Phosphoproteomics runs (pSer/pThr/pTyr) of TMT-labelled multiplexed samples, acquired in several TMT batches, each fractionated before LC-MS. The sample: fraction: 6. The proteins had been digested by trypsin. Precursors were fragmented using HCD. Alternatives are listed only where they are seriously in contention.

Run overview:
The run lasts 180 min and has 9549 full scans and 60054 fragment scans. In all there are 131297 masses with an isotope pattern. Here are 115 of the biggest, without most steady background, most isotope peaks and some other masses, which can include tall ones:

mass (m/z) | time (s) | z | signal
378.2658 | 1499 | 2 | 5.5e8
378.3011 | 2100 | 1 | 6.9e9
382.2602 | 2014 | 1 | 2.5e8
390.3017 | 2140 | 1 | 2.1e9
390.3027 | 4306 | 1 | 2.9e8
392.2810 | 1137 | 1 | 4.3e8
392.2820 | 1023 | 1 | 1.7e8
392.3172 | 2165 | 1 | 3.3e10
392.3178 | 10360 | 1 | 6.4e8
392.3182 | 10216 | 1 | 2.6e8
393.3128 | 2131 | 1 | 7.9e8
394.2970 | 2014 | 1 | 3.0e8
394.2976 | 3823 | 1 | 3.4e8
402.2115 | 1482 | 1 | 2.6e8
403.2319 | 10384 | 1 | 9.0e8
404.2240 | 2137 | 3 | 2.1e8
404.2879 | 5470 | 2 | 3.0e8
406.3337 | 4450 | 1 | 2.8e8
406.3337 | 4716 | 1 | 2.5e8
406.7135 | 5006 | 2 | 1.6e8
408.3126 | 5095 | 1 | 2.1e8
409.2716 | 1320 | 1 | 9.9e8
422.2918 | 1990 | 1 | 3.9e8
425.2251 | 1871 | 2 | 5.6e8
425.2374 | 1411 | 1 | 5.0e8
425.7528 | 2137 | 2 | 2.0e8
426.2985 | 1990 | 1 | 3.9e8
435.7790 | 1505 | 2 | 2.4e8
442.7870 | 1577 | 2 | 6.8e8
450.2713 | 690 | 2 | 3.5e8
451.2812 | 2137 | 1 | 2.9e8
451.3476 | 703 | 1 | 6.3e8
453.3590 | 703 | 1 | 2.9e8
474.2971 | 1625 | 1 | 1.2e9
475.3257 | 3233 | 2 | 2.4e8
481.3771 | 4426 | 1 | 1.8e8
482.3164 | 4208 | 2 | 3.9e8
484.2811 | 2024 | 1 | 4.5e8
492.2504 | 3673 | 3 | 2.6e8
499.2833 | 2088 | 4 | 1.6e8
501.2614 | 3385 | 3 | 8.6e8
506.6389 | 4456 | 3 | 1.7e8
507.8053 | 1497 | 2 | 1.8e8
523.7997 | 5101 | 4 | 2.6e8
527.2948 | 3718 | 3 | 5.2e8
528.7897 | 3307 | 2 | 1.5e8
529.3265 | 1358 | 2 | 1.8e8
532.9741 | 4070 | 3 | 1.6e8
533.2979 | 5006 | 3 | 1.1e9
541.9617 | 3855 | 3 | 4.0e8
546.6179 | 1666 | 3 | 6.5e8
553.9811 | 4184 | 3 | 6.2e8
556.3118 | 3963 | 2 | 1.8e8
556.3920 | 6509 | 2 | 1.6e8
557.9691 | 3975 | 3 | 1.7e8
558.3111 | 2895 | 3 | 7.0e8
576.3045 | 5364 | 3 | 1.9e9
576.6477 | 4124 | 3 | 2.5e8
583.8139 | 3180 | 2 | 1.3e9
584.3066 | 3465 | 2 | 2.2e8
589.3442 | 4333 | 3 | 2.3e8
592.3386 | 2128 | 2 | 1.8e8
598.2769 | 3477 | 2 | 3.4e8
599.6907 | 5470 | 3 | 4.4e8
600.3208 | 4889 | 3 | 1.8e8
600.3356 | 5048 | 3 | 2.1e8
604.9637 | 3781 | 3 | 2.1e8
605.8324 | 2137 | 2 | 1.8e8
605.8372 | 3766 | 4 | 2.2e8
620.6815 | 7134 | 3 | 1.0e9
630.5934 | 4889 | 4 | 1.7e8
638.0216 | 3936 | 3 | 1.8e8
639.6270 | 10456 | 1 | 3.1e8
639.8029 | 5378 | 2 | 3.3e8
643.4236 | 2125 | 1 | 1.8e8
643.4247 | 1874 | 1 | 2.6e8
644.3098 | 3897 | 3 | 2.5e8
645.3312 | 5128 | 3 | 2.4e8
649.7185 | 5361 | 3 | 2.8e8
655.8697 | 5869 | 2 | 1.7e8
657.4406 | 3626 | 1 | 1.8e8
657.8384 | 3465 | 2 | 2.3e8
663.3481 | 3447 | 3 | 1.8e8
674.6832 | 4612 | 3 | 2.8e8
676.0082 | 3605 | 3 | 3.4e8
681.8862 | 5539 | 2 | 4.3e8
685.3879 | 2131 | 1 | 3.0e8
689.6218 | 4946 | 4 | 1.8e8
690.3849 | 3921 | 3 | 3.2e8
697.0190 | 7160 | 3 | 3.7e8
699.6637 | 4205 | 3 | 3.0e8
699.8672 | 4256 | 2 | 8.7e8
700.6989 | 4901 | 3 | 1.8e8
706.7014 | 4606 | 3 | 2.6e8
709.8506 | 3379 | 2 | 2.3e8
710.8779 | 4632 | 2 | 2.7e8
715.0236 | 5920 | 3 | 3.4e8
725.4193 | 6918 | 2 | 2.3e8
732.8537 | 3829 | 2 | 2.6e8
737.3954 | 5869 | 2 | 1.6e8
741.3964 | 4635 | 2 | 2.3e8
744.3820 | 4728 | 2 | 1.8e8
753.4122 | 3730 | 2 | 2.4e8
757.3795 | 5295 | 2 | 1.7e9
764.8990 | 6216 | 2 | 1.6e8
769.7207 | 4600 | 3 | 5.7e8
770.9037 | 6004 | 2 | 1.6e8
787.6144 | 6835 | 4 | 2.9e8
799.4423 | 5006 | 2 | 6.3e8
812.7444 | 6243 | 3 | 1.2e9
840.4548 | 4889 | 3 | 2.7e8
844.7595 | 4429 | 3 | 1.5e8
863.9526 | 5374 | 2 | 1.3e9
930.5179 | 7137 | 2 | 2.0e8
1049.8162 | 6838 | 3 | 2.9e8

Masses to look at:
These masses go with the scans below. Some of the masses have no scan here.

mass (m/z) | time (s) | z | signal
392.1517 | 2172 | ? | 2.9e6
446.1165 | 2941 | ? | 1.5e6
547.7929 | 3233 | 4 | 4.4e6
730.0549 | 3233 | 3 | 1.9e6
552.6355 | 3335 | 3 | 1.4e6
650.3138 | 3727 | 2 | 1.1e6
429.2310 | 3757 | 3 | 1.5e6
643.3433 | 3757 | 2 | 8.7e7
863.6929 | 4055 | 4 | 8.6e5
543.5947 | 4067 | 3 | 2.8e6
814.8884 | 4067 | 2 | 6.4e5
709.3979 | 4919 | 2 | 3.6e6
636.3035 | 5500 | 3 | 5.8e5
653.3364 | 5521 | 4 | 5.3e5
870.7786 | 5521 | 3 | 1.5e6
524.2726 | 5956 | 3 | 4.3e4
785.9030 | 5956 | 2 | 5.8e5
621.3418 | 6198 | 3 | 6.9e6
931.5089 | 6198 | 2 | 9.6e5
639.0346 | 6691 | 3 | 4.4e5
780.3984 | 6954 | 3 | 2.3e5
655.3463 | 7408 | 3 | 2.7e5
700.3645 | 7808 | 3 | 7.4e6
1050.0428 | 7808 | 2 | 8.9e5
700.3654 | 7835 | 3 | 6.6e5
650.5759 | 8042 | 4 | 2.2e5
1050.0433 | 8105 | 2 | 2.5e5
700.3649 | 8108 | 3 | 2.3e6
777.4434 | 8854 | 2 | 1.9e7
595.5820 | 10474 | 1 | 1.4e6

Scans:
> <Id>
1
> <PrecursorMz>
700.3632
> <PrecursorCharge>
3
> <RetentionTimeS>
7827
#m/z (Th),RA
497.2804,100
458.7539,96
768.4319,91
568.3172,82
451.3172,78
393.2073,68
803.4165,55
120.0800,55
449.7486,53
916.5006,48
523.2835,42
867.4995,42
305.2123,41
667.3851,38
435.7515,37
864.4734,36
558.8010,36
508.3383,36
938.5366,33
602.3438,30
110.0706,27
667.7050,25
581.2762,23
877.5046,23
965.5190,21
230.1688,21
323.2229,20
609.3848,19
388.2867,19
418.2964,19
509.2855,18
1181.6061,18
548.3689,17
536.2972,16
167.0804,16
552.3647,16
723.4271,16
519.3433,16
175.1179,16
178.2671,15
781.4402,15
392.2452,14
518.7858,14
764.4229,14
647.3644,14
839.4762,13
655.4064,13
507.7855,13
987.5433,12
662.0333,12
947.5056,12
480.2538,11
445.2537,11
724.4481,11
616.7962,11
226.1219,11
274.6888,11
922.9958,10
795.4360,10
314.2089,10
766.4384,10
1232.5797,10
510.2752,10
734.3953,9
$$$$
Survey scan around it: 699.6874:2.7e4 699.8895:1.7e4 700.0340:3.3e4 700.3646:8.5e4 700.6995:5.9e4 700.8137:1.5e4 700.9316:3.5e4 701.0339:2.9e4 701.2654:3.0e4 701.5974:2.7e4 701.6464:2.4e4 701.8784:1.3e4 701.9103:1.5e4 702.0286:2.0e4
Peptide: (+304.21)-SSGPTS(+79.97)LFAVTVAPPGAR
Confidence: strong, 95%
Fragment assignments: {"y1 +R": 175.1179, "y5": 497.2804, "y6 +A": 568.3172, "y7 +V": 667.3851, "y8 +T": 768.4319, "y9 +V": 867.4995, "y10 +A": 938.5366, "b1 +(+304.21)-S": 392.2452, "b3 +SG": 536.2972, "b5 +PT": 734.3953, "b9": 1232.5797, "y5-NH3": 480.2538, "b6-H3PO4": 803.4165, "b7-H3PO4": 916.5006, "p-H3PO4^3": 667.7050, "imm F": 120.0800, "cleaved tag": 305.2123}

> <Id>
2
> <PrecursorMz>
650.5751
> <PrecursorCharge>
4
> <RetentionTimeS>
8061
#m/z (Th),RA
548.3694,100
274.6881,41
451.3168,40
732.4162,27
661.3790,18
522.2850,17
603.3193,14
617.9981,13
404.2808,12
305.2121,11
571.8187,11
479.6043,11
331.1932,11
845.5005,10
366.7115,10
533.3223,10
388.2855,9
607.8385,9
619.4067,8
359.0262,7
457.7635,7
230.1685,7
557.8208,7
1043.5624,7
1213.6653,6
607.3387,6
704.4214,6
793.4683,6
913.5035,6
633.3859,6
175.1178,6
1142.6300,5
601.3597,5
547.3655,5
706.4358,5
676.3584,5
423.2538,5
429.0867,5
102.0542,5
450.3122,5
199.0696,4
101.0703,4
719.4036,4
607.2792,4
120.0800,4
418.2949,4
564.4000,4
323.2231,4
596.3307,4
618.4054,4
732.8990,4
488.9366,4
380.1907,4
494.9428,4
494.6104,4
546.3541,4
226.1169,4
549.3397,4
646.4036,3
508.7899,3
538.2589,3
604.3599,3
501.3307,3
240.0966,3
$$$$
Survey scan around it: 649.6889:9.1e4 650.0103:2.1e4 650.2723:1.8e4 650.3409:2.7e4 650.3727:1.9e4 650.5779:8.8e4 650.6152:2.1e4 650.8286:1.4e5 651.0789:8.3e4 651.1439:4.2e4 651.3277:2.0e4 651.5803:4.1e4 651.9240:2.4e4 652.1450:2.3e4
Peptide: (+304.21)-VEQALS(+79.97)EVASS(+79.97)LQSSAPK(+304.21)
Confidence: weak, 60%
Could also be: (+304.21)-VEQALS(+79.97)EVAS(+79.97)SLQSSAPK(+304.21), very weak, 35%
Fragment assignments for the first candidate: {"y1 +K(+304.21)": 451.3168, "y2 +P": 548.3694, "y2^2": 274.6881, "y3 +A": 619.4067, "y4 +S": 706.4358, "y5 +S": 793.4683, "b1 +(+304.21)-V": 404.2808, "b2 +E": 533.3223, "b3 +Q": 661.3790, "b4 +A": 732.4162, "b5 +L": 845.5005, "b7-H3PO4": 1043.5624, "b8-H3PO4": 1142.6300, "b9-H3PO4": 1213.6653, "a3": 633.3859, "a4": 704.4214, "imm Q": 101.0703, "imm E": 102.0542, "cleaved tag": 305.2121}

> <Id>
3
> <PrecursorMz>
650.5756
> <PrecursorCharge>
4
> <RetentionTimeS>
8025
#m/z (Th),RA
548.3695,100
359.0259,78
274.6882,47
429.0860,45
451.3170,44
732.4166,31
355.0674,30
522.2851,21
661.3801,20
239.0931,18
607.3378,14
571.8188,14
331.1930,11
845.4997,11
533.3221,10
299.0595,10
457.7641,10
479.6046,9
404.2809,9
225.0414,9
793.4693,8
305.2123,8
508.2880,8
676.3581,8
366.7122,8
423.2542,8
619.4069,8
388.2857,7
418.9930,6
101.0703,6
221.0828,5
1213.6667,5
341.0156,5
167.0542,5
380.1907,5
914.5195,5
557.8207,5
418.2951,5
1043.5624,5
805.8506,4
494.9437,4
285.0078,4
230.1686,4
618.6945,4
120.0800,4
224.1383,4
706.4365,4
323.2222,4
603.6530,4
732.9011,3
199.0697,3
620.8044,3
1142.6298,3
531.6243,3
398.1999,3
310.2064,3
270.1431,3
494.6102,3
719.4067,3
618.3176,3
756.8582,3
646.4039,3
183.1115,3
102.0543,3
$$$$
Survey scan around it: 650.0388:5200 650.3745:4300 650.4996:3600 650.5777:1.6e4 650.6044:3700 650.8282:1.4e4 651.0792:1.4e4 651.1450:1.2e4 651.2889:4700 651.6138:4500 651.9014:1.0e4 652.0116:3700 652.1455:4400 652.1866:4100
Peptide: (+304.21)-VEQALS(+79.97)EVASS(+79.97)LQSSAPK(+304.21)
Confidence: moderate, 65%
Could also be: (+304.21)-VEQALS(+79.97)EVAS(+79.97)SLQSSAPK(+304.21), very weak, 30%
Fragment assignments for the first candidate: {"y1 +K(+304.21)": 451.3170, "y2 +P": 548.3695, "y2^2": 274.6882, "y3 +A": 619.4069, "y3^2": 310.2064, "y4 +S": 706.4365, "y5 +S": 793.4693, "b1 +(+304.21)-V": 404.2809, "b2 +E": 533.3221, "b3 +Q": 661.3801, "b4 +A": 732.4166, "b5 +L": 845.4997, "b6-H3PO4": 914.5195, "b7-H3PO4": 1043.5624, "b8-H3PO4": 1142.6298, "b9-H3PO4": 1213.6667, "imm Q": 101.0703, "imm E": 102.0543, "cleaved tag": 305.2123}

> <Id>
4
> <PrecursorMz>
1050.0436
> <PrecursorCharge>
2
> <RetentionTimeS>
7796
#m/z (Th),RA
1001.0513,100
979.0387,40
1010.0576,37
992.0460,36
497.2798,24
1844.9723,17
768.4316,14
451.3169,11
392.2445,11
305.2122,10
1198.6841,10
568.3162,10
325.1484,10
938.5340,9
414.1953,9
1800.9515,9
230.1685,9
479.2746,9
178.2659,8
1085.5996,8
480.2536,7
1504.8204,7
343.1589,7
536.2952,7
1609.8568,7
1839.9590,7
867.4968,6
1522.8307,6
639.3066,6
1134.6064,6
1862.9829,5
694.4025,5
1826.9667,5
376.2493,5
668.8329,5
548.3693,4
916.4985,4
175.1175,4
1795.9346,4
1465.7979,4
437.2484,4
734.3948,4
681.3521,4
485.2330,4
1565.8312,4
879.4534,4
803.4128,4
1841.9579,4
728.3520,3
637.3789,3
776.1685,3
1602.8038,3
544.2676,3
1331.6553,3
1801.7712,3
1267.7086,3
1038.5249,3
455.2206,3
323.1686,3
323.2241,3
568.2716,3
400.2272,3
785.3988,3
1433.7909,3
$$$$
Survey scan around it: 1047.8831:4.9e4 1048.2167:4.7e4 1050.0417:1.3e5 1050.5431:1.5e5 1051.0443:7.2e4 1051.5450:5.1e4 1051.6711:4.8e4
Same neutral mass as scan 1, in a different charge state. Recurring here: that scan's b3, b5, y1, y5, y6, y8, y9 and y10.
Peptide: (+304.21)-SSGPTS(+79.97)LFAVTVAPPGAR
Confidence: very strong, 98%
Fragment assignments: {"y1 +R": 175.1175, "y4 +PGA": 400.2272, "y5 +P": 497.2798, "y6 +A": 568.3162, "y8 +TV": 768.4316, "y9 +V": 867.4968, "y10 +A": 938.5340, "y11 +F": 1085.5996, "y12 +L": 1198.6841, "b1 +(+304.21)-S": 392.2445, "b2 +S": 479.2746, "b3 +G": 536.2952, "b5 +PT": 734.3948, "b10": 1331.6553, "b13 +TVA": 1602.8038, "y5-NH3": 480.2536, "y13-H3PO4": 1267.7086, "y15-H3PO4": 1465.7979, "y16-H3PO4": 1522.8307, "y17-H3PO4": 1609.8568, "b6-H3PO4": 803.4128, "b7-H3PO4": 916.4985, "b9-H3PO4": 1134.6064, "b12-H3PO4": 1433.7909, "b13-H3PO4": 1504.8204, "p-H3PO4^2": 1001.0513, "int. APPG": 323.1686, "int. SGPT": 343.1589, "cleaved tag": 305.2122}

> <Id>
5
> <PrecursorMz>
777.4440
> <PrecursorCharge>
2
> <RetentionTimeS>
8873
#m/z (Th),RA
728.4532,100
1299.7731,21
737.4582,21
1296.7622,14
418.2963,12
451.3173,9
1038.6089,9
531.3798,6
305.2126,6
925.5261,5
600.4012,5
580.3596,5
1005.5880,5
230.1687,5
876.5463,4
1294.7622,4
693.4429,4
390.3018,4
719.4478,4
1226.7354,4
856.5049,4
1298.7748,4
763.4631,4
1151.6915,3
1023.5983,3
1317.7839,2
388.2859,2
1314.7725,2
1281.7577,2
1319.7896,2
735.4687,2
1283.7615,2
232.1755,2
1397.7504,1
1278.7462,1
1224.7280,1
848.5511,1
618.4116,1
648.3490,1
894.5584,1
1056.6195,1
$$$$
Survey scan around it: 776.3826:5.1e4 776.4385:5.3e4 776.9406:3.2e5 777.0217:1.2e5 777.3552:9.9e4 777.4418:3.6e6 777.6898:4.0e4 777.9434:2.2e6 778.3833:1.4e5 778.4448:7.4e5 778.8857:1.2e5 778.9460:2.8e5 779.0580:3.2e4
Peptide: (+304.21)-LLS(+79.97)YLEK(+304.21)
Confidence: weak, 45%
Could also be: (+304.21)-ILS(+79.97)YLEK(+304.21), weak, 45%
Fragment assignments for the first candidate: {"y1 +K(+304.21)": 451.3173, "y2 +E": 580.3596, "y3 +L": 693.4429, "y4 +Y": 856.5049, "b1 +(+304.21)-L": 418.2963, "b2 +L": 531.3798, "y5-H3PO4": 925.5261, "y6-H3PO4": 1038.6089, "b3-H3PO4": 600.4012, "b4-H3PO4": 763.4631, "b5-H3PO4": 876.5463, "b6-H3PO4": 1005.5880, "a1": 390.3018, "p-H3PO4^2": 728.4532, "cleaved tag": 305.2126}

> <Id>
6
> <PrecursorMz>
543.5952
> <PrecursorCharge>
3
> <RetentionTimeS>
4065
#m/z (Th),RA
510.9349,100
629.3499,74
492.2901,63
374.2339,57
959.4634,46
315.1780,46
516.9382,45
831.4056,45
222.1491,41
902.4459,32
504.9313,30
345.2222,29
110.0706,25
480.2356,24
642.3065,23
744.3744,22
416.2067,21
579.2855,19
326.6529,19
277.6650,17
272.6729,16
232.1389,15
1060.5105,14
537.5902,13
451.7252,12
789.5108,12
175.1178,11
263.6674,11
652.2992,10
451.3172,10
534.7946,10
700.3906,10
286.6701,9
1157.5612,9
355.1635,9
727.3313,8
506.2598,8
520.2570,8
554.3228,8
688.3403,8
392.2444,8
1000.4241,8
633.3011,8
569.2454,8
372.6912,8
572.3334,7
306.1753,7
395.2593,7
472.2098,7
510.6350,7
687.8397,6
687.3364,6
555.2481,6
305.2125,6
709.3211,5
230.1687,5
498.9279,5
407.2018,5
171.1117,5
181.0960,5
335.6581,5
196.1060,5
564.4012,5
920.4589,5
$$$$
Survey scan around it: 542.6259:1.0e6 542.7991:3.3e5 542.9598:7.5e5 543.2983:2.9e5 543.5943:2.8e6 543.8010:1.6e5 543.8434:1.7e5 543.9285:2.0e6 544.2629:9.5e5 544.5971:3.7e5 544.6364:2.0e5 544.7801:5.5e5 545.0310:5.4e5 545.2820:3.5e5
Peptide: (+304.21)-S(+79.97)PTGASDHFLGR
Confidence: very strong, 99%
Fragment assignments: {"y1 +R": 175.1178, "y2 +G": 232.1389, "y3 +L": 345.2222, "y4 +F": 492.2901, "y5 +H": 629.3499, "y5^2": 315.1780, "y6 +D": 744.3744, "y6^2": 372.6912, "y7 +S": 831.4056, "y7^2": 416.2067, "y8 +A": 902.4459, "y8^2": 451.7252, "y9 +G": 959.4634, "y9^2": 480.2356, "y10 +T": 1060.5105, "y11 +P": 1157.5612, "y11^2": 579.2855, "b1 +(+304.21)-S(+79.97)": 472.2098, "b4 +PTG": 727.3313, "b7 +ASD": 1000.4241, "b8^2 +H": 569.2454, "y7-H2O^2": 407.2018, "b3-H3PO4": 572.3334, "b3-H2O": 652.2992, "b4-H2O": 709.3211, "b5-H3PO4": 700.3906, "b8-H3PO4^2": 520.2570, "p-H3PO4^3": 510.9349, "p-H2O^3": 537.5902, "int. LG": 171.1117, "imm H": 110.0706, "cleaved tag": 305.2125}

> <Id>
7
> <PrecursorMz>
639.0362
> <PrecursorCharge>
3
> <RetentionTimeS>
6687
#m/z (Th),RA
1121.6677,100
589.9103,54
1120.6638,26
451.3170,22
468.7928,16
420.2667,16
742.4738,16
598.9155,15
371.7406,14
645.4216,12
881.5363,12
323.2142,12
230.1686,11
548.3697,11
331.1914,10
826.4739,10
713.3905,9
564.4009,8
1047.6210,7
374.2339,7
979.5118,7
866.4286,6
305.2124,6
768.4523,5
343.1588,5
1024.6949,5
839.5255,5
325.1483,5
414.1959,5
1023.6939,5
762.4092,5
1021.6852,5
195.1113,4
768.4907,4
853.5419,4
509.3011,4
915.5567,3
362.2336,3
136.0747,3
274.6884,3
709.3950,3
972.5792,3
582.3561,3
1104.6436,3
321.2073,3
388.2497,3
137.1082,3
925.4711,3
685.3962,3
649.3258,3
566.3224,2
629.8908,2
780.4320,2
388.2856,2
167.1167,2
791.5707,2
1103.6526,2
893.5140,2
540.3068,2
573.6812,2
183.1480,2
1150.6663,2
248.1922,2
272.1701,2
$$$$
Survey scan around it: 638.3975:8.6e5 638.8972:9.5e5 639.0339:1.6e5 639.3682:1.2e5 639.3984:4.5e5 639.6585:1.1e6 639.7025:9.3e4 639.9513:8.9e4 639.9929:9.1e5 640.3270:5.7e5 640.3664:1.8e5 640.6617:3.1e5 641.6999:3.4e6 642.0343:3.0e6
Peptide: (+304.21)-SPS(+79.97)PLLPPPPPK(+304.21)
Confidence: moderate, 65%
Could also be: (+304.21)-S(+79.97)PSPLLPPPPPK(+304.21), very weak, 35%
Fragment assignments for the first candidate: {"y1 +K(+304.21)": 451.3170, "y2 +P": 548.3697, "y2^2": 274.6884, "y3 +P": 645.4216, "y3^2": 323.2142, "y4 +P": 742.4738, "y4^2": 371.7406, "y5 +P": 839.5255, "y5^2": 420.2667, "y6^2 +P": 468.7928, "b5": 866.4286, "b6 +L": 979.5118, "b5-H3PO4": 768.4523, "b6-H3PO4": 881.5363, "cleaved tag": 305.2124}

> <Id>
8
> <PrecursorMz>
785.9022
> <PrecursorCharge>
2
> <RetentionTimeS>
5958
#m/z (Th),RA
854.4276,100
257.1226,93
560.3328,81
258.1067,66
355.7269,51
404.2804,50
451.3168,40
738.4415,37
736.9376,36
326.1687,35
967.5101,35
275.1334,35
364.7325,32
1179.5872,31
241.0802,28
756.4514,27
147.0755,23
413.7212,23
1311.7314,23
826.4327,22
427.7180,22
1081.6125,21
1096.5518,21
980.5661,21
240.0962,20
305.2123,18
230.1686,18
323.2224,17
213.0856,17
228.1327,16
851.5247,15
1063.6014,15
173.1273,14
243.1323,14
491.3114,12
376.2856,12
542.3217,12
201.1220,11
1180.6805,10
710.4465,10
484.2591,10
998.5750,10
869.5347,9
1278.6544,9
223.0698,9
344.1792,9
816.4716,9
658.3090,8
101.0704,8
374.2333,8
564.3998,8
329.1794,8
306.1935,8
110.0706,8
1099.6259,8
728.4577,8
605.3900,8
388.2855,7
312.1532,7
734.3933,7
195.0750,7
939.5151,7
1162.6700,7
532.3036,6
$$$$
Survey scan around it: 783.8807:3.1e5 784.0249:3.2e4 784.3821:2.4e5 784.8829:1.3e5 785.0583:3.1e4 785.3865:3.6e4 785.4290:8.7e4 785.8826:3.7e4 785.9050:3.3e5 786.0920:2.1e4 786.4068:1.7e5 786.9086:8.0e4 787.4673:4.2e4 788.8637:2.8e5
Peptide: (+304.21)-VSS(+79.97)PVLETVQQ
Confidence: very strong, 99%
Fragment assignments: {"y1 +Q": 147.0755, "y2 +Q": 275.1334, "b1 +(+304.21)-V": 404.2804, "b2 +S": 491.3114, "b3 +S(+79.97)": 658.3090, "b5 +PV": 854.4276, "b6 +L": 967.5101, "b7 +E": 1096.5518, "y2-H2O": 257.1226, "y2-NH3": 258.1067, "b3-H3PO4": 560.3328, "b5-H3PO4": 756.4514, "b6-H3PO4": 869.5347, "b7-H3PO4": 998.5750, "b8-H3PO4": 1099.6259, "b8-H2O": 1179.5872, "b9-H2O": 1278.6544, "a1": 376.2856, "a5": 826.4327, "a6": 939.5151, "int. LET-H2O": 326.1687, "int. TVQ": 329.1794, "int. LET": 344.1792, "imm Q": 101.0704, "cleaved tag": 305.2123}

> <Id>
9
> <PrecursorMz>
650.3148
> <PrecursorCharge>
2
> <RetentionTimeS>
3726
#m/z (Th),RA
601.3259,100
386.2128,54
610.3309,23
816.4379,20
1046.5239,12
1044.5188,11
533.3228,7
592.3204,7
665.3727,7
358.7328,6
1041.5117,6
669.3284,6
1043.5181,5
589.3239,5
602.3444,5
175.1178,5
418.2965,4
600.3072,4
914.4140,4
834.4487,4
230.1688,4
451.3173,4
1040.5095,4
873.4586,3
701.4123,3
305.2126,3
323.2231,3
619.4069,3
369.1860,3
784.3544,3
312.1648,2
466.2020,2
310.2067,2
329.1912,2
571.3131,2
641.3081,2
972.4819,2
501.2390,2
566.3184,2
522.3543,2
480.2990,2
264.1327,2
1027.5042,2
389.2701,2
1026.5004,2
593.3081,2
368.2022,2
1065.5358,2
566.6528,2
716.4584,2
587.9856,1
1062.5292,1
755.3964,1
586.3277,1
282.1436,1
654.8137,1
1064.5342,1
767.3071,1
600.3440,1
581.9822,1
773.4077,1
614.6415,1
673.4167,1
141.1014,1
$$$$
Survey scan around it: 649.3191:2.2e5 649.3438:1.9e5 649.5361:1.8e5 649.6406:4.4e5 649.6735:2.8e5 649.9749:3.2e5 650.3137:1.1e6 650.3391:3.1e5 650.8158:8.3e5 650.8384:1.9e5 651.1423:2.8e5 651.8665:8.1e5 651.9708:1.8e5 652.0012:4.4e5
Peptide: (+304.21)-LDS(+79.97)VDGPGR
Confidence: very strong, 99%
Fragment assignments: {"y1 +R": 175.1178, "y3 +PG": 329.1912, "y4 +G": 386.2128, "y5 +D": 501.2390, "y6 +V": 600.3072, "y7 +S(+79.97)": 767.3071, "b1 +(+304.21)-L": 418.2965, "b2 +D": 533.3228, "b5 +S(+79.97)VD": 914.4140, "y3-NH3": 312.1648, "y4-H2O": 368.2022, "y4-NH3": 369.1860, "y7-H3PO4": 669.3284, "y8-H3PO4": 784.3544, "b3-H3PO4": 602.3444, "b4-H3PO4": 701.4123, "b5-H3PO4": 816.4379, "b6-H3PO4": 873.4586, "p-H3PO4^2": 601.3259, "p-H2O^2": 641.3081, "cleaved tag": 305.2126}

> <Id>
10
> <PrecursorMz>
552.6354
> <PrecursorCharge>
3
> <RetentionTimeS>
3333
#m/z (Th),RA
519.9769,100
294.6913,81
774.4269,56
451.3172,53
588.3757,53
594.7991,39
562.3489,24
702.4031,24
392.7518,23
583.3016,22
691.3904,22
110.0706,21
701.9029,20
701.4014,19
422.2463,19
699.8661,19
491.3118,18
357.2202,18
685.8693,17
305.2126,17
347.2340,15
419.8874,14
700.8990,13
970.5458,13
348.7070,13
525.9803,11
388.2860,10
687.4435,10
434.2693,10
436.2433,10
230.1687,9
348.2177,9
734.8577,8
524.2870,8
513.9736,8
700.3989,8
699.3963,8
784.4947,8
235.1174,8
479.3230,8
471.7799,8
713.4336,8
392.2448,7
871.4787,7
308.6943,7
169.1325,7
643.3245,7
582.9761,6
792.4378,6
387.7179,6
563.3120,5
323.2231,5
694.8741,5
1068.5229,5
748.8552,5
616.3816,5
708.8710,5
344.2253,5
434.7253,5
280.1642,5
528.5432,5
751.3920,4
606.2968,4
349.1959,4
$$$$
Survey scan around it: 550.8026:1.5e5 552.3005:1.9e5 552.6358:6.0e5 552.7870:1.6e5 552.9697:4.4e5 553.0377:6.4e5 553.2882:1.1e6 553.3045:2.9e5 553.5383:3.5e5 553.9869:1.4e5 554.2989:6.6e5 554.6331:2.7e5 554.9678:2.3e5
Peptide: (+304.21)-SVAET(+79.97)PVHK(+304.21)
Confidence: very strong, 99%
Fragment assignments: {"y1 +K(+304.21)": 451.3172, "y2 +H": 588.3757, "y2^2": 294.6913, "y3 +V": 687.4435, "y3^2": 344.2253, "y4 +P": 784.4947, "y4^2": 392.7518, "y7^2 +AET(+79.97)": 583.3016, "b1 +(+304.21)-S": 392.2448, "b2 +V": 491.3118, "b3 +A": 562.3489, "b4 +E": 691.3904, "b7 +T(+79.97)PV": 1068.5229, "y5-H3PO4^2": 434.2693, "b5-H3PO4": 774.4269, "b6-H3PO4": 871.4787, "b7-H3PO4": 970.5458, "p-H3PO4^3": 519.9769, "imm H": 110.0706, "cleaved tag": 305.2126}

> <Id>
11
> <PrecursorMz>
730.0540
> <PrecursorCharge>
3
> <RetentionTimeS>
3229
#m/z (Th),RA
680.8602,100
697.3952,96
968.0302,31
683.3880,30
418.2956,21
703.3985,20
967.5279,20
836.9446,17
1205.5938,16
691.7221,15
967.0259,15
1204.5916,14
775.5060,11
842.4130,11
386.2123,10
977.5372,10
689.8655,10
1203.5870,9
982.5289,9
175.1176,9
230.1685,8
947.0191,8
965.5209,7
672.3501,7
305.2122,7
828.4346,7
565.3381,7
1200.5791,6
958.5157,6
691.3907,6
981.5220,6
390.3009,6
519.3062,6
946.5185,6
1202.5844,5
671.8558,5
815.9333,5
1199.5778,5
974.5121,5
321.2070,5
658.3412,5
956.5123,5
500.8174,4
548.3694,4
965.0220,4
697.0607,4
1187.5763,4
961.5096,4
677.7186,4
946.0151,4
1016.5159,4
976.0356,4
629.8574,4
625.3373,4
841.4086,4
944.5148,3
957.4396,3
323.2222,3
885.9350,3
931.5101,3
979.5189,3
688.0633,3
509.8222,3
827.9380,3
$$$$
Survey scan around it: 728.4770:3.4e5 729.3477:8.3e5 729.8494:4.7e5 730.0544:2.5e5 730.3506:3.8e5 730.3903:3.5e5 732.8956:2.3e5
Peptide: (+304.21)-LPTSEEERS(+79.97)PAK(+304.21)R
Confidence: very strong, 98%
Fragment assignments: {"y1 +R": 175.1176, "y4 +PAK(+304.21)": 775.5060, "y12^2": 885.9350, "b1 +(+304.21)-L": 418.2956, "b6": 961.5096, "y6-H3PO4^2": 500.8174, "y7-H3PO4^2": 565.3381, "y8-H3PO4^2": 629.8574, "y12-H3PO4^2": 836.9446, "b9-H3PO4^2": 658.3412, "a1": 390.3009, "p-H3PO4^3": 697.3952, "cleaved tag": 305.2122}

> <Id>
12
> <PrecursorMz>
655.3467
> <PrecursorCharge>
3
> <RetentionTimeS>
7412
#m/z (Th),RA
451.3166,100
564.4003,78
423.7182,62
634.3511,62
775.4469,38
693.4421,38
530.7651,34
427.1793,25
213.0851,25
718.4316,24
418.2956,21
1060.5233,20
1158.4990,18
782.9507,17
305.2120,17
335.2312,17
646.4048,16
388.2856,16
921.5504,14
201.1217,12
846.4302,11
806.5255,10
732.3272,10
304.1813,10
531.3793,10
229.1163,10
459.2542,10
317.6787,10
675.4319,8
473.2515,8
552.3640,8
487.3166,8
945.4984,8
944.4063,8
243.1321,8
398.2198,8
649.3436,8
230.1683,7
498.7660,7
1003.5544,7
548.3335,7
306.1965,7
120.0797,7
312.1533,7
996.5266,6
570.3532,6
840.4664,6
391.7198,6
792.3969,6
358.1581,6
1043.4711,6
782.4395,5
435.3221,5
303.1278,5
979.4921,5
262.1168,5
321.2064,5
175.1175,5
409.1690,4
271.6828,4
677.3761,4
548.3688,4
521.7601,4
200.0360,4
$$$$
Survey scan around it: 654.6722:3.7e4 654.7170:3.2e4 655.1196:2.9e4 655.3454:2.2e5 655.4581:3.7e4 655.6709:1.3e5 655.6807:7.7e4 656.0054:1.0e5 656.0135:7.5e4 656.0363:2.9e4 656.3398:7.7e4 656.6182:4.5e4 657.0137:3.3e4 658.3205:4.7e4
Peptide: (+304.21)-IS(+79.97)M(+15.99)PDVDLELK(+304.21)
Confidence: very strong, 99%
Fragment assignments: {"y1 +K(+304.21)": 451.3166, "y2 +L": 564.4003, "y3 +E": 693.4421, "y4 +L": 806.5255, "y5 +D": 921.5504, "b1 +(+304.21)-I": 418.2956, "b3 +S(+79.97)M(+15.99)": 732.3272, "b5 +PD": 944.4063, "b6 +V": 1043.4711, "b7 +D": 1158.4990, "y3-H2O": 675.4319, "b2-H3PO4": 487.3166, "b3-H3PO4": 634.3511, "b5-H3PO4": 846.4302, "b6-H3PO4": 945.4984, "b7-H3PO4": 1060.5233, "p-H2O^3": 649.3436, "int. DL-CO": 201.1217, "int. PD": 213.0851, "int. DL": 229.1163, "int. LE": 243.1321, "int. PDV": 312.1533, "int. DLE": 358.1581, "int. PDVD": 427.1793, "cleaved tag": 305.2120}

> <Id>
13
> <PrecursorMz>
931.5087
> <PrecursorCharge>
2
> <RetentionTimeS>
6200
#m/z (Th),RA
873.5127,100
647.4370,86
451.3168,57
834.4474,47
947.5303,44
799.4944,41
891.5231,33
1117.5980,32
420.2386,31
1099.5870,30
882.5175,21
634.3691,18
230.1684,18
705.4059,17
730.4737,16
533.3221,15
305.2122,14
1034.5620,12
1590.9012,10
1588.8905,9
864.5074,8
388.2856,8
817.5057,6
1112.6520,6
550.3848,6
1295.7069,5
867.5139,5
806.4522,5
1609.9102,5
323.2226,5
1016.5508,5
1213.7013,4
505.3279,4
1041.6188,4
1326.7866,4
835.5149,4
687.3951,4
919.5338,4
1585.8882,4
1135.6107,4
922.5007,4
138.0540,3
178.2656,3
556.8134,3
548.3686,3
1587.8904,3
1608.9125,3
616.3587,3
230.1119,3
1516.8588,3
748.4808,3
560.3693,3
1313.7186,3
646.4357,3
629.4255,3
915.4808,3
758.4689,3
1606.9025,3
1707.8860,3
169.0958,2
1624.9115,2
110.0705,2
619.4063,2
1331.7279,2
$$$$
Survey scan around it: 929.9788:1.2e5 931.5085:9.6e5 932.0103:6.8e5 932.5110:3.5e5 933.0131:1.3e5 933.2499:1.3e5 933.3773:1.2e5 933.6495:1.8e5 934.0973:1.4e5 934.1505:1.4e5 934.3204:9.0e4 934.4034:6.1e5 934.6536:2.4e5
Peptide: (+304.21)-DITAELST(+79.97)PVK(+304.21)
Confidence: strong, 95%
Fragment assignments: {"y1 +K(+304.21)": 451.3168, "y2 +V": 550.3848, "y3 +P": 647.4370, "y5 +ST(+79.97)": 915.4808, "b1 +(+304.21)-D": 420.2386, "b2 +I": 533.3221, "b3 +T": 634.3691, "b4 +A": 705.4059, "b5 +E": 834.4474, "b6 +L": 947.5303, "b7 +S": 1034.5620, "y3-H2O": 629.4255, "y4-H3PO4": 730.4737, "y5-H3PO4": 817.5057, "b3-H2O": 616.3587, "b4-H2O": 687.3951, "b7-H2O": 1016.5508, "b8-H3PO4": 1117.5980, "b10-H3PO4": 1313.7186, "a2": 505.3279, "a5": 806.4522, "a6": 919.5338, "p-H3PO4^2": 882.5175, "p-H2O^2": 922.5007, "cleaved tag": 305.2122}

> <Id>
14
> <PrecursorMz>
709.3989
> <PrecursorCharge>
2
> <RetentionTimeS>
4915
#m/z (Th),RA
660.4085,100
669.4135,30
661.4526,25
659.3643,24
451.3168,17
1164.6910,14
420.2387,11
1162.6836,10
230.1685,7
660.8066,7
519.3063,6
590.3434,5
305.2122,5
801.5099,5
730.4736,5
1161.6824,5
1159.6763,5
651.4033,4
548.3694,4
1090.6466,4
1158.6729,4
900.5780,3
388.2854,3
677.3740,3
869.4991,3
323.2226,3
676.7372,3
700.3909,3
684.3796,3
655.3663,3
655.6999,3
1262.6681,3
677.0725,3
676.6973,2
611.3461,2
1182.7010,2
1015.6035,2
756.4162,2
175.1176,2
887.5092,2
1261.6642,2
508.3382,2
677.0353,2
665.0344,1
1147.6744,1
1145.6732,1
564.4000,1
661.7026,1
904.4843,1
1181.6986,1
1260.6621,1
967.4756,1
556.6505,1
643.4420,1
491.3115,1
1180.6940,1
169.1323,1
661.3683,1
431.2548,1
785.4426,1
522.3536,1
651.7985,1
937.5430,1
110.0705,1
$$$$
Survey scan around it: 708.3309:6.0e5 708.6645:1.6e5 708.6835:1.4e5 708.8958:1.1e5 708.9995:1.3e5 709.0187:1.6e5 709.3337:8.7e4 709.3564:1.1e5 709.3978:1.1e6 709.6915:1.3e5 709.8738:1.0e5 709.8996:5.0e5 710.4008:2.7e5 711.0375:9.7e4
Peptide: (+304.21)-DVAS(+79.97)PLK(+304.21)
Confidence: very strong, 99%
Fragment assignments: {"y1 +K(+304.21)": 451.3168, "y2 +L": 564.4000, "y3 +P": 661.4526, "b1 +(+304.21)-D": 420.2387, "b2 +V": 519.3063, "b3 +A": 590.3434, "b6 +S(+79.97)PL": 967.4756, "y3-H2O": 643.4420, "y4-H3PO4": 730.4736, "y5-H3PO4": 801.5099, "y6-H3PO4": 900.5780, "b4-H3PO4": 659.3643, "b5-H3PO4": 756.4162, "b6-H3PO4": 869.4991, "a2": 491.3115, "p-H3PO4^2": 660.4085, "p-H2O^2": 700.3909, "cleaved tag": 305.2122}

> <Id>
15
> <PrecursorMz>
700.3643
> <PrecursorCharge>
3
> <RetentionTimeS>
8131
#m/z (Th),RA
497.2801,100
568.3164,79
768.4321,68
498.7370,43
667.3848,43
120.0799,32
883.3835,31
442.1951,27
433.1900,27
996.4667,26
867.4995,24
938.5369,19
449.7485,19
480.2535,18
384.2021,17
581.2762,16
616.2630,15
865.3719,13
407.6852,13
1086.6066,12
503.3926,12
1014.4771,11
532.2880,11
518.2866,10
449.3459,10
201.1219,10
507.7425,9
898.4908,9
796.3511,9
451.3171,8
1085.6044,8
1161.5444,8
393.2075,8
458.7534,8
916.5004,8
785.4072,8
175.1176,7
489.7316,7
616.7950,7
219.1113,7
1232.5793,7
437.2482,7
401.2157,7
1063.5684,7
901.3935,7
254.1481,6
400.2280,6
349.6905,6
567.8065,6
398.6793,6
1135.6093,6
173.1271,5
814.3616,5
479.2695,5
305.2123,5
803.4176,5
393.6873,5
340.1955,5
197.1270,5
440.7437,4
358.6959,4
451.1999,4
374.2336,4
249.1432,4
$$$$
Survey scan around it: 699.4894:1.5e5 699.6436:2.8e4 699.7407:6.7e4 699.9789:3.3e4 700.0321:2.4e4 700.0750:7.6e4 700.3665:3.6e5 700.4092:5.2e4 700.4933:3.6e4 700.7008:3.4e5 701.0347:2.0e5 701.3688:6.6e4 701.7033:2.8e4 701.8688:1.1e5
The same neutral mass as scan 4, in a different charge state, but 6 min later. A modification may sit on another residue here, which would move the fragments between the two sites. Recurring here: that scan's y1, y4, y5, y6, y8, y9, y10 and y11.
Peptide: (+304.21)-S(+79.97)SGPTSLFAVTVAPPGAR
Confidence: moderate, 75%
Could also be: (+304.21)-SS(+79.97)GPTSLFAVTVAPPGAR, very weak, 20%
Fragment assignments for the first candidate: {"y1 +R": 175.1176, "y4 +PGA": 400.2280, "y5 +P": 497.2801, "y5^2": 249.1432, "y6 +A": 568.3164, "y7 +V": 667.3848, "y8 +T": 768.4321, "y9 +V": 867.4995, "y10 +A": 938.5369, "y11 +F": 1085.6044, "b3 +(+304.21)-S(+79.97)SG": 616.2630, "b5 +PT": 814.3616, "b6 +S": 901.3935, "b7 +L": 1014.4771, "b8 +F": 1161.5444, "b9 +A": 1232.5793, "y5-NH3": 480.2535, "b3-H3PO4": 518.2866, "b5-H2O": 796.3511, "b6-H3PO4": 803.4176, "b6-H2O": 883.3835, "b7-H3PO4": 916.5004, "b7-H2O": 996.4667, "b8-H3PO4": 1063.5684, "int. SL-CO": 173.1271, "int. SL": 201.1219, "int. FA": 219.1113, "imm F": 120.0799, "cleaved tag": 305.2123}

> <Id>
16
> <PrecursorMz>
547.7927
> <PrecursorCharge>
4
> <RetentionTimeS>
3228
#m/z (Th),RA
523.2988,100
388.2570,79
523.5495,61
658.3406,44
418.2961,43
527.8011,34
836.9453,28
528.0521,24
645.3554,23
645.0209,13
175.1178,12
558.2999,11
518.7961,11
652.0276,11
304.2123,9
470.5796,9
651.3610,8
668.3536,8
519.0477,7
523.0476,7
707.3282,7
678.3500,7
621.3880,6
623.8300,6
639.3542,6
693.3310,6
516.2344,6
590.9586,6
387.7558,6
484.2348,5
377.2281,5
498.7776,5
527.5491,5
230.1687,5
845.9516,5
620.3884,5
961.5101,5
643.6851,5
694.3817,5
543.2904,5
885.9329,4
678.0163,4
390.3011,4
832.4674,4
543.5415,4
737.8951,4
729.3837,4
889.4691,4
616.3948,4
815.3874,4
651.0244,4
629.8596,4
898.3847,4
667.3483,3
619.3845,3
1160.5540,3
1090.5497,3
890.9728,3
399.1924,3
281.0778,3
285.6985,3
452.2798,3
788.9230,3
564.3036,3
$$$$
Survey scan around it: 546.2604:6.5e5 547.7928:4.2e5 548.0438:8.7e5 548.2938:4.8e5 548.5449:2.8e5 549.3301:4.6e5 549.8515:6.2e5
Same neutral mass as scan 11, in a different charge state and at about the same time. Recurring here: scan 11's b1, b6, y1 and y12^2.
Peptide: (+304.21)-LPTSEEERS(+79.97)PAK(+304.21)R
Confidence: very strong, 99%
Fragment assignments: {"y1 +R": 175.1178, "y2^2 +K(+304.21)": 304.2123, "y4^2 +PA": 388.2570, "y12^2": 885.9329, "y12^3": 590.9586, "b1 +(+304.21)-L": 418.2961, "b3 +PT": 616.3948, "b5 +SE": 832.4674, "b6 +E": 961.5101, "b7 +E": 1090.5497, "b8^2 +R": 623.8300, "b9^2 +S(+79.97)": 707.3282, "y8-H3PO4^2": 629.8596, "y9-H3PO4^2": 694.3817, "y10-H3PO4^2": 737.8951, "y12-H3PO4^2": 836.9453, "b9-H3PO4^2": 658.3406, "a1": 390.3011, "p-H3PO4^4": 523.2988, "p-H2O^4": 543.2904, "p-NH3^4": 543.5415, "p-H3PO4^4 iso1": 523.5495}

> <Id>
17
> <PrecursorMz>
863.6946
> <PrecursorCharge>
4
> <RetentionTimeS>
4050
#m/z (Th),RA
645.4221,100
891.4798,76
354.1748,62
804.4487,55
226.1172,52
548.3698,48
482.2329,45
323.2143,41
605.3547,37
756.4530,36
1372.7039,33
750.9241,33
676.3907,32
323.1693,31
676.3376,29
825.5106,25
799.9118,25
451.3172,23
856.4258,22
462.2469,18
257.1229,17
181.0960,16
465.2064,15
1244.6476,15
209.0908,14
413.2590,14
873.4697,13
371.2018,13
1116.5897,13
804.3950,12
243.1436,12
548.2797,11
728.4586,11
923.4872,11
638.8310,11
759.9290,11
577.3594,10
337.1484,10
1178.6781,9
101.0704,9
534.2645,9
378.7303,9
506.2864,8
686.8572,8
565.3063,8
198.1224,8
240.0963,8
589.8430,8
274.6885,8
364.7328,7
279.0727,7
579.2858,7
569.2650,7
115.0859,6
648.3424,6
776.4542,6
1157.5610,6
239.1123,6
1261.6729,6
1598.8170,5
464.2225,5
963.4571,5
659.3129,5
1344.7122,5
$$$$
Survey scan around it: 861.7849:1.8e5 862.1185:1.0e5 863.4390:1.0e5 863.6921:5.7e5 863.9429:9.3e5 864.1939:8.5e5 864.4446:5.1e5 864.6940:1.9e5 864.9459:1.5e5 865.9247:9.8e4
Peptide: (+304.21)-GSGVAQSPQQQPQQQPPQPQQPT(+79.97)PPK(+304.21)
Confidence: very strong, 99%
Fragment assignments: {"y1 +K(+304.21)": 451.3172, "y2 +P": 548.3698, "y2^2": 274.6885, "y3 +P": 645.4221, "y3^2": 323.2143, "y5 +PT(+79.97)": 923.4872, "y5^2": 462.2469, "y8^2 +PQQ": 638.8310, "y11 +PPQ": 1598.8170, "y11^2": 799.9118, "b3 +(+304.21)-GSG": 506.2864, "b4 +V": 605.3547, "b5 +A": 676.3907, "b6 +Q": 804.4487, "b7 +S": 891.4798, "b9 +PQ": 1116.5897, "b10 +Q": 1244.6476, "b11 +Q": 1372.7039, "y4-H3PO4": 728.4586, "y4-H3PO4^2": 364.7328, "y5-H3PO4": 825.5106, "y5-H3PO4^2": 413.2590, "y8-H3PO4": 1178.6781, "y8-H3PO4^2": 589.8430, "y11-H3PO4^2": 750.9241, "b7-H2O": 873.4697, "a4": 577.3594, "a6": 776.4542, "a11": 1344.7122, "int. PQ-CO": 198.1224, "int. PQ": 226.1172, "int. QQ": 257.1229, "int. PT(+79.97)": 279.0727, "int. QPP": 323.1693, "int. PQQ": 354.1748, "int. PQQQ": 482.2329, "int. PPQPQ": 548.2797, "int. PQQQP": 579.2858, "int. PQQQPP": 676.3376, "imm Q": 101.0704}

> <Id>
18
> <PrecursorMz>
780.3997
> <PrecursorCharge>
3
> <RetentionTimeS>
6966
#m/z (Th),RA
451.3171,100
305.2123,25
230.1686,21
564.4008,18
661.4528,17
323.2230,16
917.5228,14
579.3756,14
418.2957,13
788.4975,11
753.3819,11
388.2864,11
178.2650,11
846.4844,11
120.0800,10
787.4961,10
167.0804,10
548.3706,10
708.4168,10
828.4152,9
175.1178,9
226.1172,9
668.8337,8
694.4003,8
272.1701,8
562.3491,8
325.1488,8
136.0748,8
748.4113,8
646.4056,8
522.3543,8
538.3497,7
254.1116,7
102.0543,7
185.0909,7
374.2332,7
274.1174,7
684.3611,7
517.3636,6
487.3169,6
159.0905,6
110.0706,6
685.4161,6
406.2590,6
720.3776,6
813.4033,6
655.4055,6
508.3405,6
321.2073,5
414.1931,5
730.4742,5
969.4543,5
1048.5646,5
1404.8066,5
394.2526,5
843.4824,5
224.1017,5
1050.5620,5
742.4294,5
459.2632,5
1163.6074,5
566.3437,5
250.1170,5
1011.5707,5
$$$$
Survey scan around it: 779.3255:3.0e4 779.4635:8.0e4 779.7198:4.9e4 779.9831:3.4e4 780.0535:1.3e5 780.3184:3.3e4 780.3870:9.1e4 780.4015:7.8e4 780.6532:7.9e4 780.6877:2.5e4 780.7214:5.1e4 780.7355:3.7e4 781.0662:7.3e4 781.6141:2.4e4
Peptide: (+304.21)-IVEAEAMNYEGS(+79.97)PIK(+304.21)
Confidence: very strong, 99%
Fragment assignments: {"y1 +K(+304.21)": 451.3171, "y2 +I": 564.4008, "y3 +P": 661.4528, "b1 +(+304.21)-I": 418.2957, "b2 +V": 517.3636, "b3 +E": 646.4056, "b5 +AE": 846.4844, "b6 +A": 917.5228, "b7 +M": 1048.5646, "y4-H3PO4": 730.4742, "y5-H3PO4": 787.4961, "y5-H3PO4^2": 394.2526, "imm E": 102.0543, "imm Y": 136.0748, "cleaved tag": 305.2123}

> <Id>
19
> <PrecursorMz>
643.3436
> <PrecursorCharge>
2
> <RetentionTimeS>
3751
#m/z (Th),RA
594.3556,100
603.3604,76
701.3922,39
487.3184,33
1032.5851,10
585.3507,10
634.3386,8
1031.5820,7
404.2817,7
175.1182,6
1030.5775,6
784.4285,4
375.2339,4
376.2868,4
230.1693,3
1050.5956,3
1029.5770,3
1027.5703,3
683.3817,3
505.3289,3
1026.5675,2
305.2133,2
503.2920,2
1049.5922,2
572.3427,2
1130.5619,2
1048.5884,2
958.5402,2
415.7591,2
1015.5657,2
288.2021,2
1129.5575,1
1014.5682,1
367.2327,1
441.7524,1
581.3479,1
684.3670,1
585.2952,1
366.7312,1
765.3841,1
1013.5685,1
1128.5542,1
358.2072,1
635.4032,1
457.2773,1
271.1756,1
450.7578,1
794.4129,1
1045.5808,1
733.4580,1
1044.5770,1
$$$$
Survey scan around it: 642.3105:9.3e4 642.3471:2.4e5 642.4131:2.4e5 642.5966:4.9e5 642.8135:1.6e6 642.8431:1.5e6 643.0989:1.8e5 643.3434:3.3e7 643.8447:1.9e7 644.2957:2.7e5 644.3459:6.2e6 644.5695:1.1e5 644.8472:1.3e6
Peptide: (+304.21)-VT(+79.97)PTQSLR
Confidence: very strong, 99%
Fragment assignments: {"y1 +R": 175.1182, "y2 +L": 288.2021, "y3 +S": 375.2339, "y4 +Q": 503.2920, "y6 +PT": 701.3922, "b1 +(+304.21)-V": 404.2817, "b2 +T(+79.97)": 585.2952, "y2-NH3": 271.1756, "y3-NH3": 358.2072, "y6-H2O": 683.3817, "y6-NH3": 684.3670, "y7-H3PO4": 784.4285, "b2-H3PO4": 487.3184, "b4-H2O": 765.3841, "a1": 376.2868, "p-H3PO4^2": 594.3556, "p-H2O^2": 634.3386, "cleaved tag": 305.2133}

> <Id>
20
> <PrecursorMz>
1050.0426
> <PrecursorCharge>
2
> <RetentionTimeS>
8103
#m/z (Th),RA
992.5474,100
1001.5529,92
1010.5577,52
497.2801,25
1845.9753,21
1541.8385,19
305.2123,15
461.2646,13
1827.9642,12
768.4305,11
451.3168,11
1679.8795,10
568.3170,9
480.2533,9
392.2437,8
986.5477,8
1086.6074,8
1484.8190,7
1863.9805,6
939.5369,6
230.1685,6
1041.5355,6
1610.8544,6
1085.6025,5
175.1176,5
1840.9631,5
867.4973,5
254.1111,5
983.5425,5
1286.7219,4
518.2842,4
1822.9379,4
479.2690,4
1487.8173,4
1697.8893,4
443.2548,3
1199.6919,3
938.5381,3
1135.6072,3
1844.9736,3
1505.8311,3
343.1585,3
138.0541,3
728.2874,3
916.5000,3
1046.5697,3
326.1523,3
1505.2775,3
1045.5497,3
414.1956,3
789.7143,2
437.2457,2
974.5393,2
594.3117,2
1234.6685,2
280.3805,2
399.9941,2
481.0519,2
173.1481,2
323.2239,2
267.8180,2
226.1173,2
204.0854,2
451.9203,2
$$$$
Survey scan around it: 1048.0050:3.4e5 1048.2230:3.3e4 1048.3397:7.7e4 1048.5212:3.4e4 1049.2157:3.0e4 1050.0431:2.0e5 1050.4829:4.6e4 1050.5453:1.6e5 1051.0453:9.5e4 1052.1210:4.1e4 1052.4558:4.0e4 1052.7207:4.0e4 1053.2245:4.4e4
The same precursor as scan 4, but 5 min later. A modification may sit on another residue here, which would move the fragments between the two sites. Shared peaks include that scan's b1, y1, y5, y6, y8, y9, y10 and y11.
Peptide: (+304.21)-SS(+79.97)GPTSLFAVTVAPPGAR
Confidence: moderate, 80%
Could also be: (+304.21)-SSGPTS(+79.97)LFAVTVAPPGAR, very weak, 10%; (+304.21)-SSGPT(+79.97)SLFAVTVAPPGAR, very weak, 5%
Fragment assignments for the first candidate: {"y1 +R": 175.1176, "y5": 497.2801, "y6 +A": 568.3170, "y8 +TV": 768.4305, "y9 +V": 867.4973, "y10 +A": 938.5381, "y11 +F": 1085.6025, "b1 +(+304.21)-S": 392.2437, "y5-NH3": 480.2533, "b2-H3PO4": 461.2646, "b3-H3PO4": 518.2842, "b7-H3PO4": 916.5000, "p-NH3^2": 1041.5355, "cleaved tag": 305.2123}

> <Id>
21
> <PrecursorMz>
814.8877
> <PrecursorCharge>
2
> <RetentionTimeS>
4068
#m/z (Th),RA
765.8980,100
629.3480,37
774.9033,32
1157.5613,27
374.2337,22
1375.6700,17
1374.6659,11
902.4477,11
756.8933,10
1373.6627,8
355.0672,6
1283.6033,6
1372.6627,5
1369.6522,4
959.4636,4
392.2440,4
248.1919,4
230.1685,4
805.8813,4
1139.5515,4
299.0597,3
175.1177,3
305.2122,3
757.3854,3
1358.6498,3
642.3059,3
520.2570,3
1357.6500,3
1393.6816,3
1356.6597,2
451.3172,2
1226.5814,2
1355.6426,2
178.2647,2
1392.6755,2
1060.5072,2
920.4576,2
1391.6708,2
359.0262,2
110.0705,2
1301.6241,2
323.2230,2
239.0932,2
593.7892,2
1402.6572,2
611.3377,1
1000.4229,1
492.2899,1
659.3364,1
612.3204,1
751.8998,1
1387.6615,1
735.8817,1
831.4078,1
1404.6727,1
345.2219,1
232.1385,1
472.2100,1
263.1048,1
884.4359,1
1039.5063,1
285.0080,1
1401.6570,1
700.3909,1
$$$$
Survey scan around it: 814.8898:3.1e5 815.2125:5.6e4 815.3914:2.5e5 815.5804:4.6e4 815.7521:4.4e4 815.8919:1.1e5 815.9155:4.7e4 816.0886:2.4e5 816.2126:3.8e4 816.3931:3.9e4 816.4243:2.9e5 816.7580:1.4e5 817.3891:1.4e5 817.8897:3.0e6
The same neutral mass as scan 6, in a different charge state and at about the same time. Recurring here: scan 6's y3, y4, y5, y7, y8, y9, y10 and y11.
Peptide: (+304.21)-S(+79.97)PTGASDHFLGR
Confidence: very strong, 99%
Fragment assignments: {"y1 +R": 175.1177, "y2 +G": 232.1385, "y3 +L": 345.2219, "y4 +F": 492.2899, "y5 +H": 629.3480, "y7 +SD": 831.4078, "y8 +A": 902.4477, "y9 +G": 959.4636, "y10 +T": 1060.5072, "y11 +P": 1157.5613, "b1 +(+304.21)-S(+79.97)": 472.2100, "b7": 1000.4229, "y5-NH3": 612.3204, "y8-H2O": 884.4359, "y11-H2O": 1139.5515, "b5-H3PO4": 700.3909, "b8-H3PO4": 1039.5063, "b8-H3PO4^2": 520.2570, "b9-H3PO4^2": 593.7892, "p-H3PO4^2": 765.8980, "p-H2O^2": 805.8813, "imm H": 110.0705, "cleaved tag": 305.2122}

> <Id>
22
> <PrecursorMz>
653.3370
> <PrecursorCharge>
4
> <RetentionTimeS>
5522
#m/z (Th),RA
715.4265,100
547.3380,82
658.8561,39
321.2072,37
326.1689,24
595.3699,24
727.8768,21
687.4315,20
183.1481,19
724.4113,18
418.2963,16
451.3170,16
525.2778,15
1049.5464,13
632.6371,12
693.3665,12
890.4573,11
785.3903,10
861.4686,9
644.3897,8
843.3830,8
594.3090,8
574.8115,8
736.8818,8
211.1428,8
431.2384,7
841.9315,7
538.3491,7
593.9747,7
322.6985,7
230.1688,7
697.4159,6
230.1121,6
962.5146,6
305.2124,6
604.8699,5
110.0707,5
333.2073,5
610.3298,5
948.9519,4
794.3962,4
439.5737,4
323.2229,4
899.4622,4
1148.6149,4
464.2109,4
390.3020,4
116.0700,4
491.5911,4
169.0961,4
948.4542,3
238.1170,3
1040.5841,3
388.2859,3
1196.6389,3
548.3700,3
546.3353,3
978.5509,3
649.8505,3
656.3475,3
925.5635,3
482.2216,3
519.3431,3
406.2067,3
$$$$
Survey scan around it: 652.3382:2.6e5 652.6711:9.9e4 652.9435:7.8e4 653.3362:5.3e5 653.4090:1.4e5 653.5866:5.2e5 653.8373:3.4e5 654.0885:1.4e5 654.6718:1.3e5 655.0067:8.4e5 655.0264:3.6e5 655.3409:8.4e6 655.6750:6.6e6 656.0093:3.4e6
Peptide: (+304.21)-LEPAPLDSS(+79.97)PAVSTHEGSK(+304.21)
Confidence: strong, 95%
Fragment assignments: {"y1 +K(+304.21)": 451.3170, "y2 +S": 538.3491, "y3 +G": 595.3699, "y4 +E": 724.4113, "y5 +H": 861.4686, "y5^2": 431.2384, "y6 +T": 962.5146, "y7 +S": 1049.5464, "y7^2": 525.2778, "y8 +V": 1148.6149, "y8^2": 574.8115, "y9^2 +A": 610.3298, "y10^2 +P": 658.8561, "y10^3": 439.5737, "y13^2 +DSS(+79.97)": 843.3830, "y15^2 +PL": 948.4542, "y15^3": 632.6371, "b1 +(+304.21)-L": 418.2963, "b2 +E": 547.3380, "b3 +P": 644.3897, "b4 +A": 715.4265, "b6 +PL": 925.5635, "b7 +D": 1040.5841, "y10-H2O^2": 649.8505, "y11-H3PO4^2": 693.3665, "y12-H3PO4^2": 736.8818, "y13-H3PO4^2": 794.3962, "y15-H3PO4^2": 899.4622, "b4-H2O": 697.4159, "b9-H3PO4": 1196.6389, "a1": 390.3020, "a2": 519.3431, "a4": 687.4315, "int. PA": 169.0961, "int. PL-CO": 183.1481, "int. PL": 211.1428, "int. PLD": 326.1689, "imm H": 110.0707, "cleaved tag": 305.2124, "y15^2 iso1": 948.9519}

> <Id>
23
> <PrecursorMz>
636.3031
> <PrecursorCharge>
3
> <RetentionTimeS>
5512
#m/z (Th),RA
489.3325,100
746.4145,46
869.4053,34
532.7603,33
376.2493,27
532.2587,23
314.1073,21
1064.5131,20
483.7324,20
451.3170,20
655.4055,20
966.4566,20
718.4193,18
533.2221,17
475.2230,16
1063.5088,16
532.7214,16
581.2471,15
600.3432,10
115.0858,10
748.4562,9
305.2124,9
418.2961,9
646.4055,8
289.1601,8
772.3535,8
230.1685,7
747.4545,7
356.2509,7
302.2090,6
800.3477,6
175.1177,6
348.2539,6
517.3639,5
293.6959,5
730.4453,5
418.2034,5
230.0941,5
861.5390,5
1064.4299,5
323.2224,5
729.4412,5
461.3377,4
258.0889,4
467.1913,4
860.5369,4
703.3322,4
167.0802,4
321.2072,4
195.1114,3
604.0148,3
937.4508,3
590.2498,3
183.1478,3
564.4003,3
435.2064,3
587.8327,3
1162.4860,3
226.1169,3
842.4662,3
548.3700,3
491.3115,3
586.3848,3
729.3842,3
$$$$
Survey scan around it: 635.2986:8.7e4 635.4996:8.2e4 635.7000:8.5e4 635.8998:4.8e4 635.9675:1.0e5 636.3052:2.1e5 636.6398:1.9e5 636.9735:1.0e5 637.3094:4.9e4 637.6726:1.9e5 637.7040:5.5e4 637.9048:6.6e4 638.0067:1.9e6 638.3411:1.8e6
Peptide: (+304.21)-ALPC(+57.02)PPPS(+79.97)LDGENR
Confidence: very strong, 99%
Fragment assignments: {"y1 +R": 175.1177, "y2 +N": 289.1601, "y3 +E": 418.2034, "y4 +G": 475.2230, "y5 +D": 590.2498, "y6 +L": 703.3322, "y9 +PPS(+79.97)": 1064.4299, "y9^2": 532.7214, "y10^2 +P": 581.2471, "b1 +(+304.21)-A": 376.2493, "b2 +L": 489.3325, "b3 +P": 586.3848, "b4 +C(+57.02)": 746.4145, "y7-H3PO4": 772.3535, "y8-H3PO4": 869.4053, "y8-H3PO4^2": 435.2064, "y9-H3PO4": 966.4566, "y9-H3PO4^2": 483.7324, "y10-H3PO4": 1063.5088, "y10-H3PO4^2": 532.2587, "a1": 348.2539, "a2": 461.3377, "a4": 718.4193, "int. PP": 195.1114, "int. PC(+57.02)-CO": 230.0941, "int. PC(+57.02)": 258.0889, "cleaved tag": 305.2124, "y9^2 iso1": 533.2221, "y10-H3PO4 iso1": 1064.5131}

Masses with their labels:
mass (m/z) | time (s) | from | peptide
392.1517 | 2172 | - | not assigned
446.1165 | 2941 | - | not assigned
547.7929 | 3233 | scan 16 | (+304.21)-LPTSEEERS(+79.97)PAK(+304.21)R
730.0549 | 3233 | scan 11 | (+304.21)-LPTSEEERS(+79.97)PAK(+304.21)R
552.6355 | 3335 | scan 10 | (+304.21)-SVAET(+79.97)PVHK(+304.21)
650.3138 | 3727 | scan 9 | (+304.21)-LDS(+79.97)VDGPGR
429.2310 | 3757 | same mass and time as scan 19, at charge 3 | (+304.21)-VT(+79.97)PTQSLR
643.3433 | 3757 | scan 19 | (+304.21)-VT(+79.97)PTQSLR
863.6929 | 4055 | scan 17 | (+304.21)-GSGVAQSPQQQPQQQPPQPQQPT(+79.97)PPK(+304.21)
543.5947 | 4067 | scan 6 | (+304.21)-S(+79.97)PTGASDHFLGR
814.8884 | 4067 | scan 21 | (+304.21)-S(+79.97)PTGASDHFLGR
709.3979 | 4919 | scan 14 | (+304.21)-DVAS(+79.97)PLK(+304.21)
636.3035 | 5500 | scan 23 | (+304.21)-ALPC(+57.02)PPPS(+79.97)LDGENR
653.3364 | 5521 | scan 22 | (+304.21)-LEPAPLDSS(+79.97)PAVSTHEGSK(+304.21)
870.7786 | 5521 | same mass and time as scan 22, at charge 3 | (+304.21)-LEPAPLDSS(+79.97)PAVSTHEGSK(+304.21)
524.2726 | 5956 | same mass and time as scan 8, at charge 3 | (+304.21)-VSS(+79.97)PVLETVQQ
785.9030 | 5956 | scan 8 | (+304.21)-VSS(+79.97)PVLETVQQ
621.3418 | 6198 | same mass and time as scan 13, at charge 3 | (+304.21)-DITAELST(+79.97)PVK(+304.21)
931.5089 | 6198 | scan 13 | (+304.21)-DITAELST(+79.97)PVK(+304.21)
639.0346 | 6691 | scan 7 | (+304.21)-SPS(+79.97)PLLPPPPPK(+304.21) (site uncertain)
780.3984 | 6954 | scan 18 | (+304.21)-IVEAEAMNYEGS(+79.97)PIK(+304.21)
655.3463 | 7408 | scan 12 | (+304.21)-IS(+79.97)M(+15.99)PDVDLELK(+304.21)
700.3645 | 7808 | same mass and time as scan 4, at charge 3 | (+304.21)-SSGPTS(+79.97)LFAVTVAPPGAR
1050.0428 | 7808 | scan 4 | (+304.21)-SSGPTS(+79.97)LFAVTVAPPGAR
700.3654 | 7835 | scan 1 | (+304.21)-SSGPTS(+79.97)LFAVTVAPPGAR
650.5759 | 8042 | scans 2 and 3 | (+304.21)-VEQALS(+79.97)EVASS(+79.97)LQSSAPK(+304.21) (site uncertain)
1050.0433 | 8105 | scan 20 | (+304.21)-SS(+79.97)GPTSLFAVTVAPPGAR (site uncertain)
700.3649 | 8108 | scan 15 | (+304.21)-S(+79.97)SGPTSLFAVTVAPPGAR (site uncertain)
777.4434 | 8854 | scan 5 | (+304.21)-LLS(+79.97)YLEK(+304.21) (I or L uncertain)
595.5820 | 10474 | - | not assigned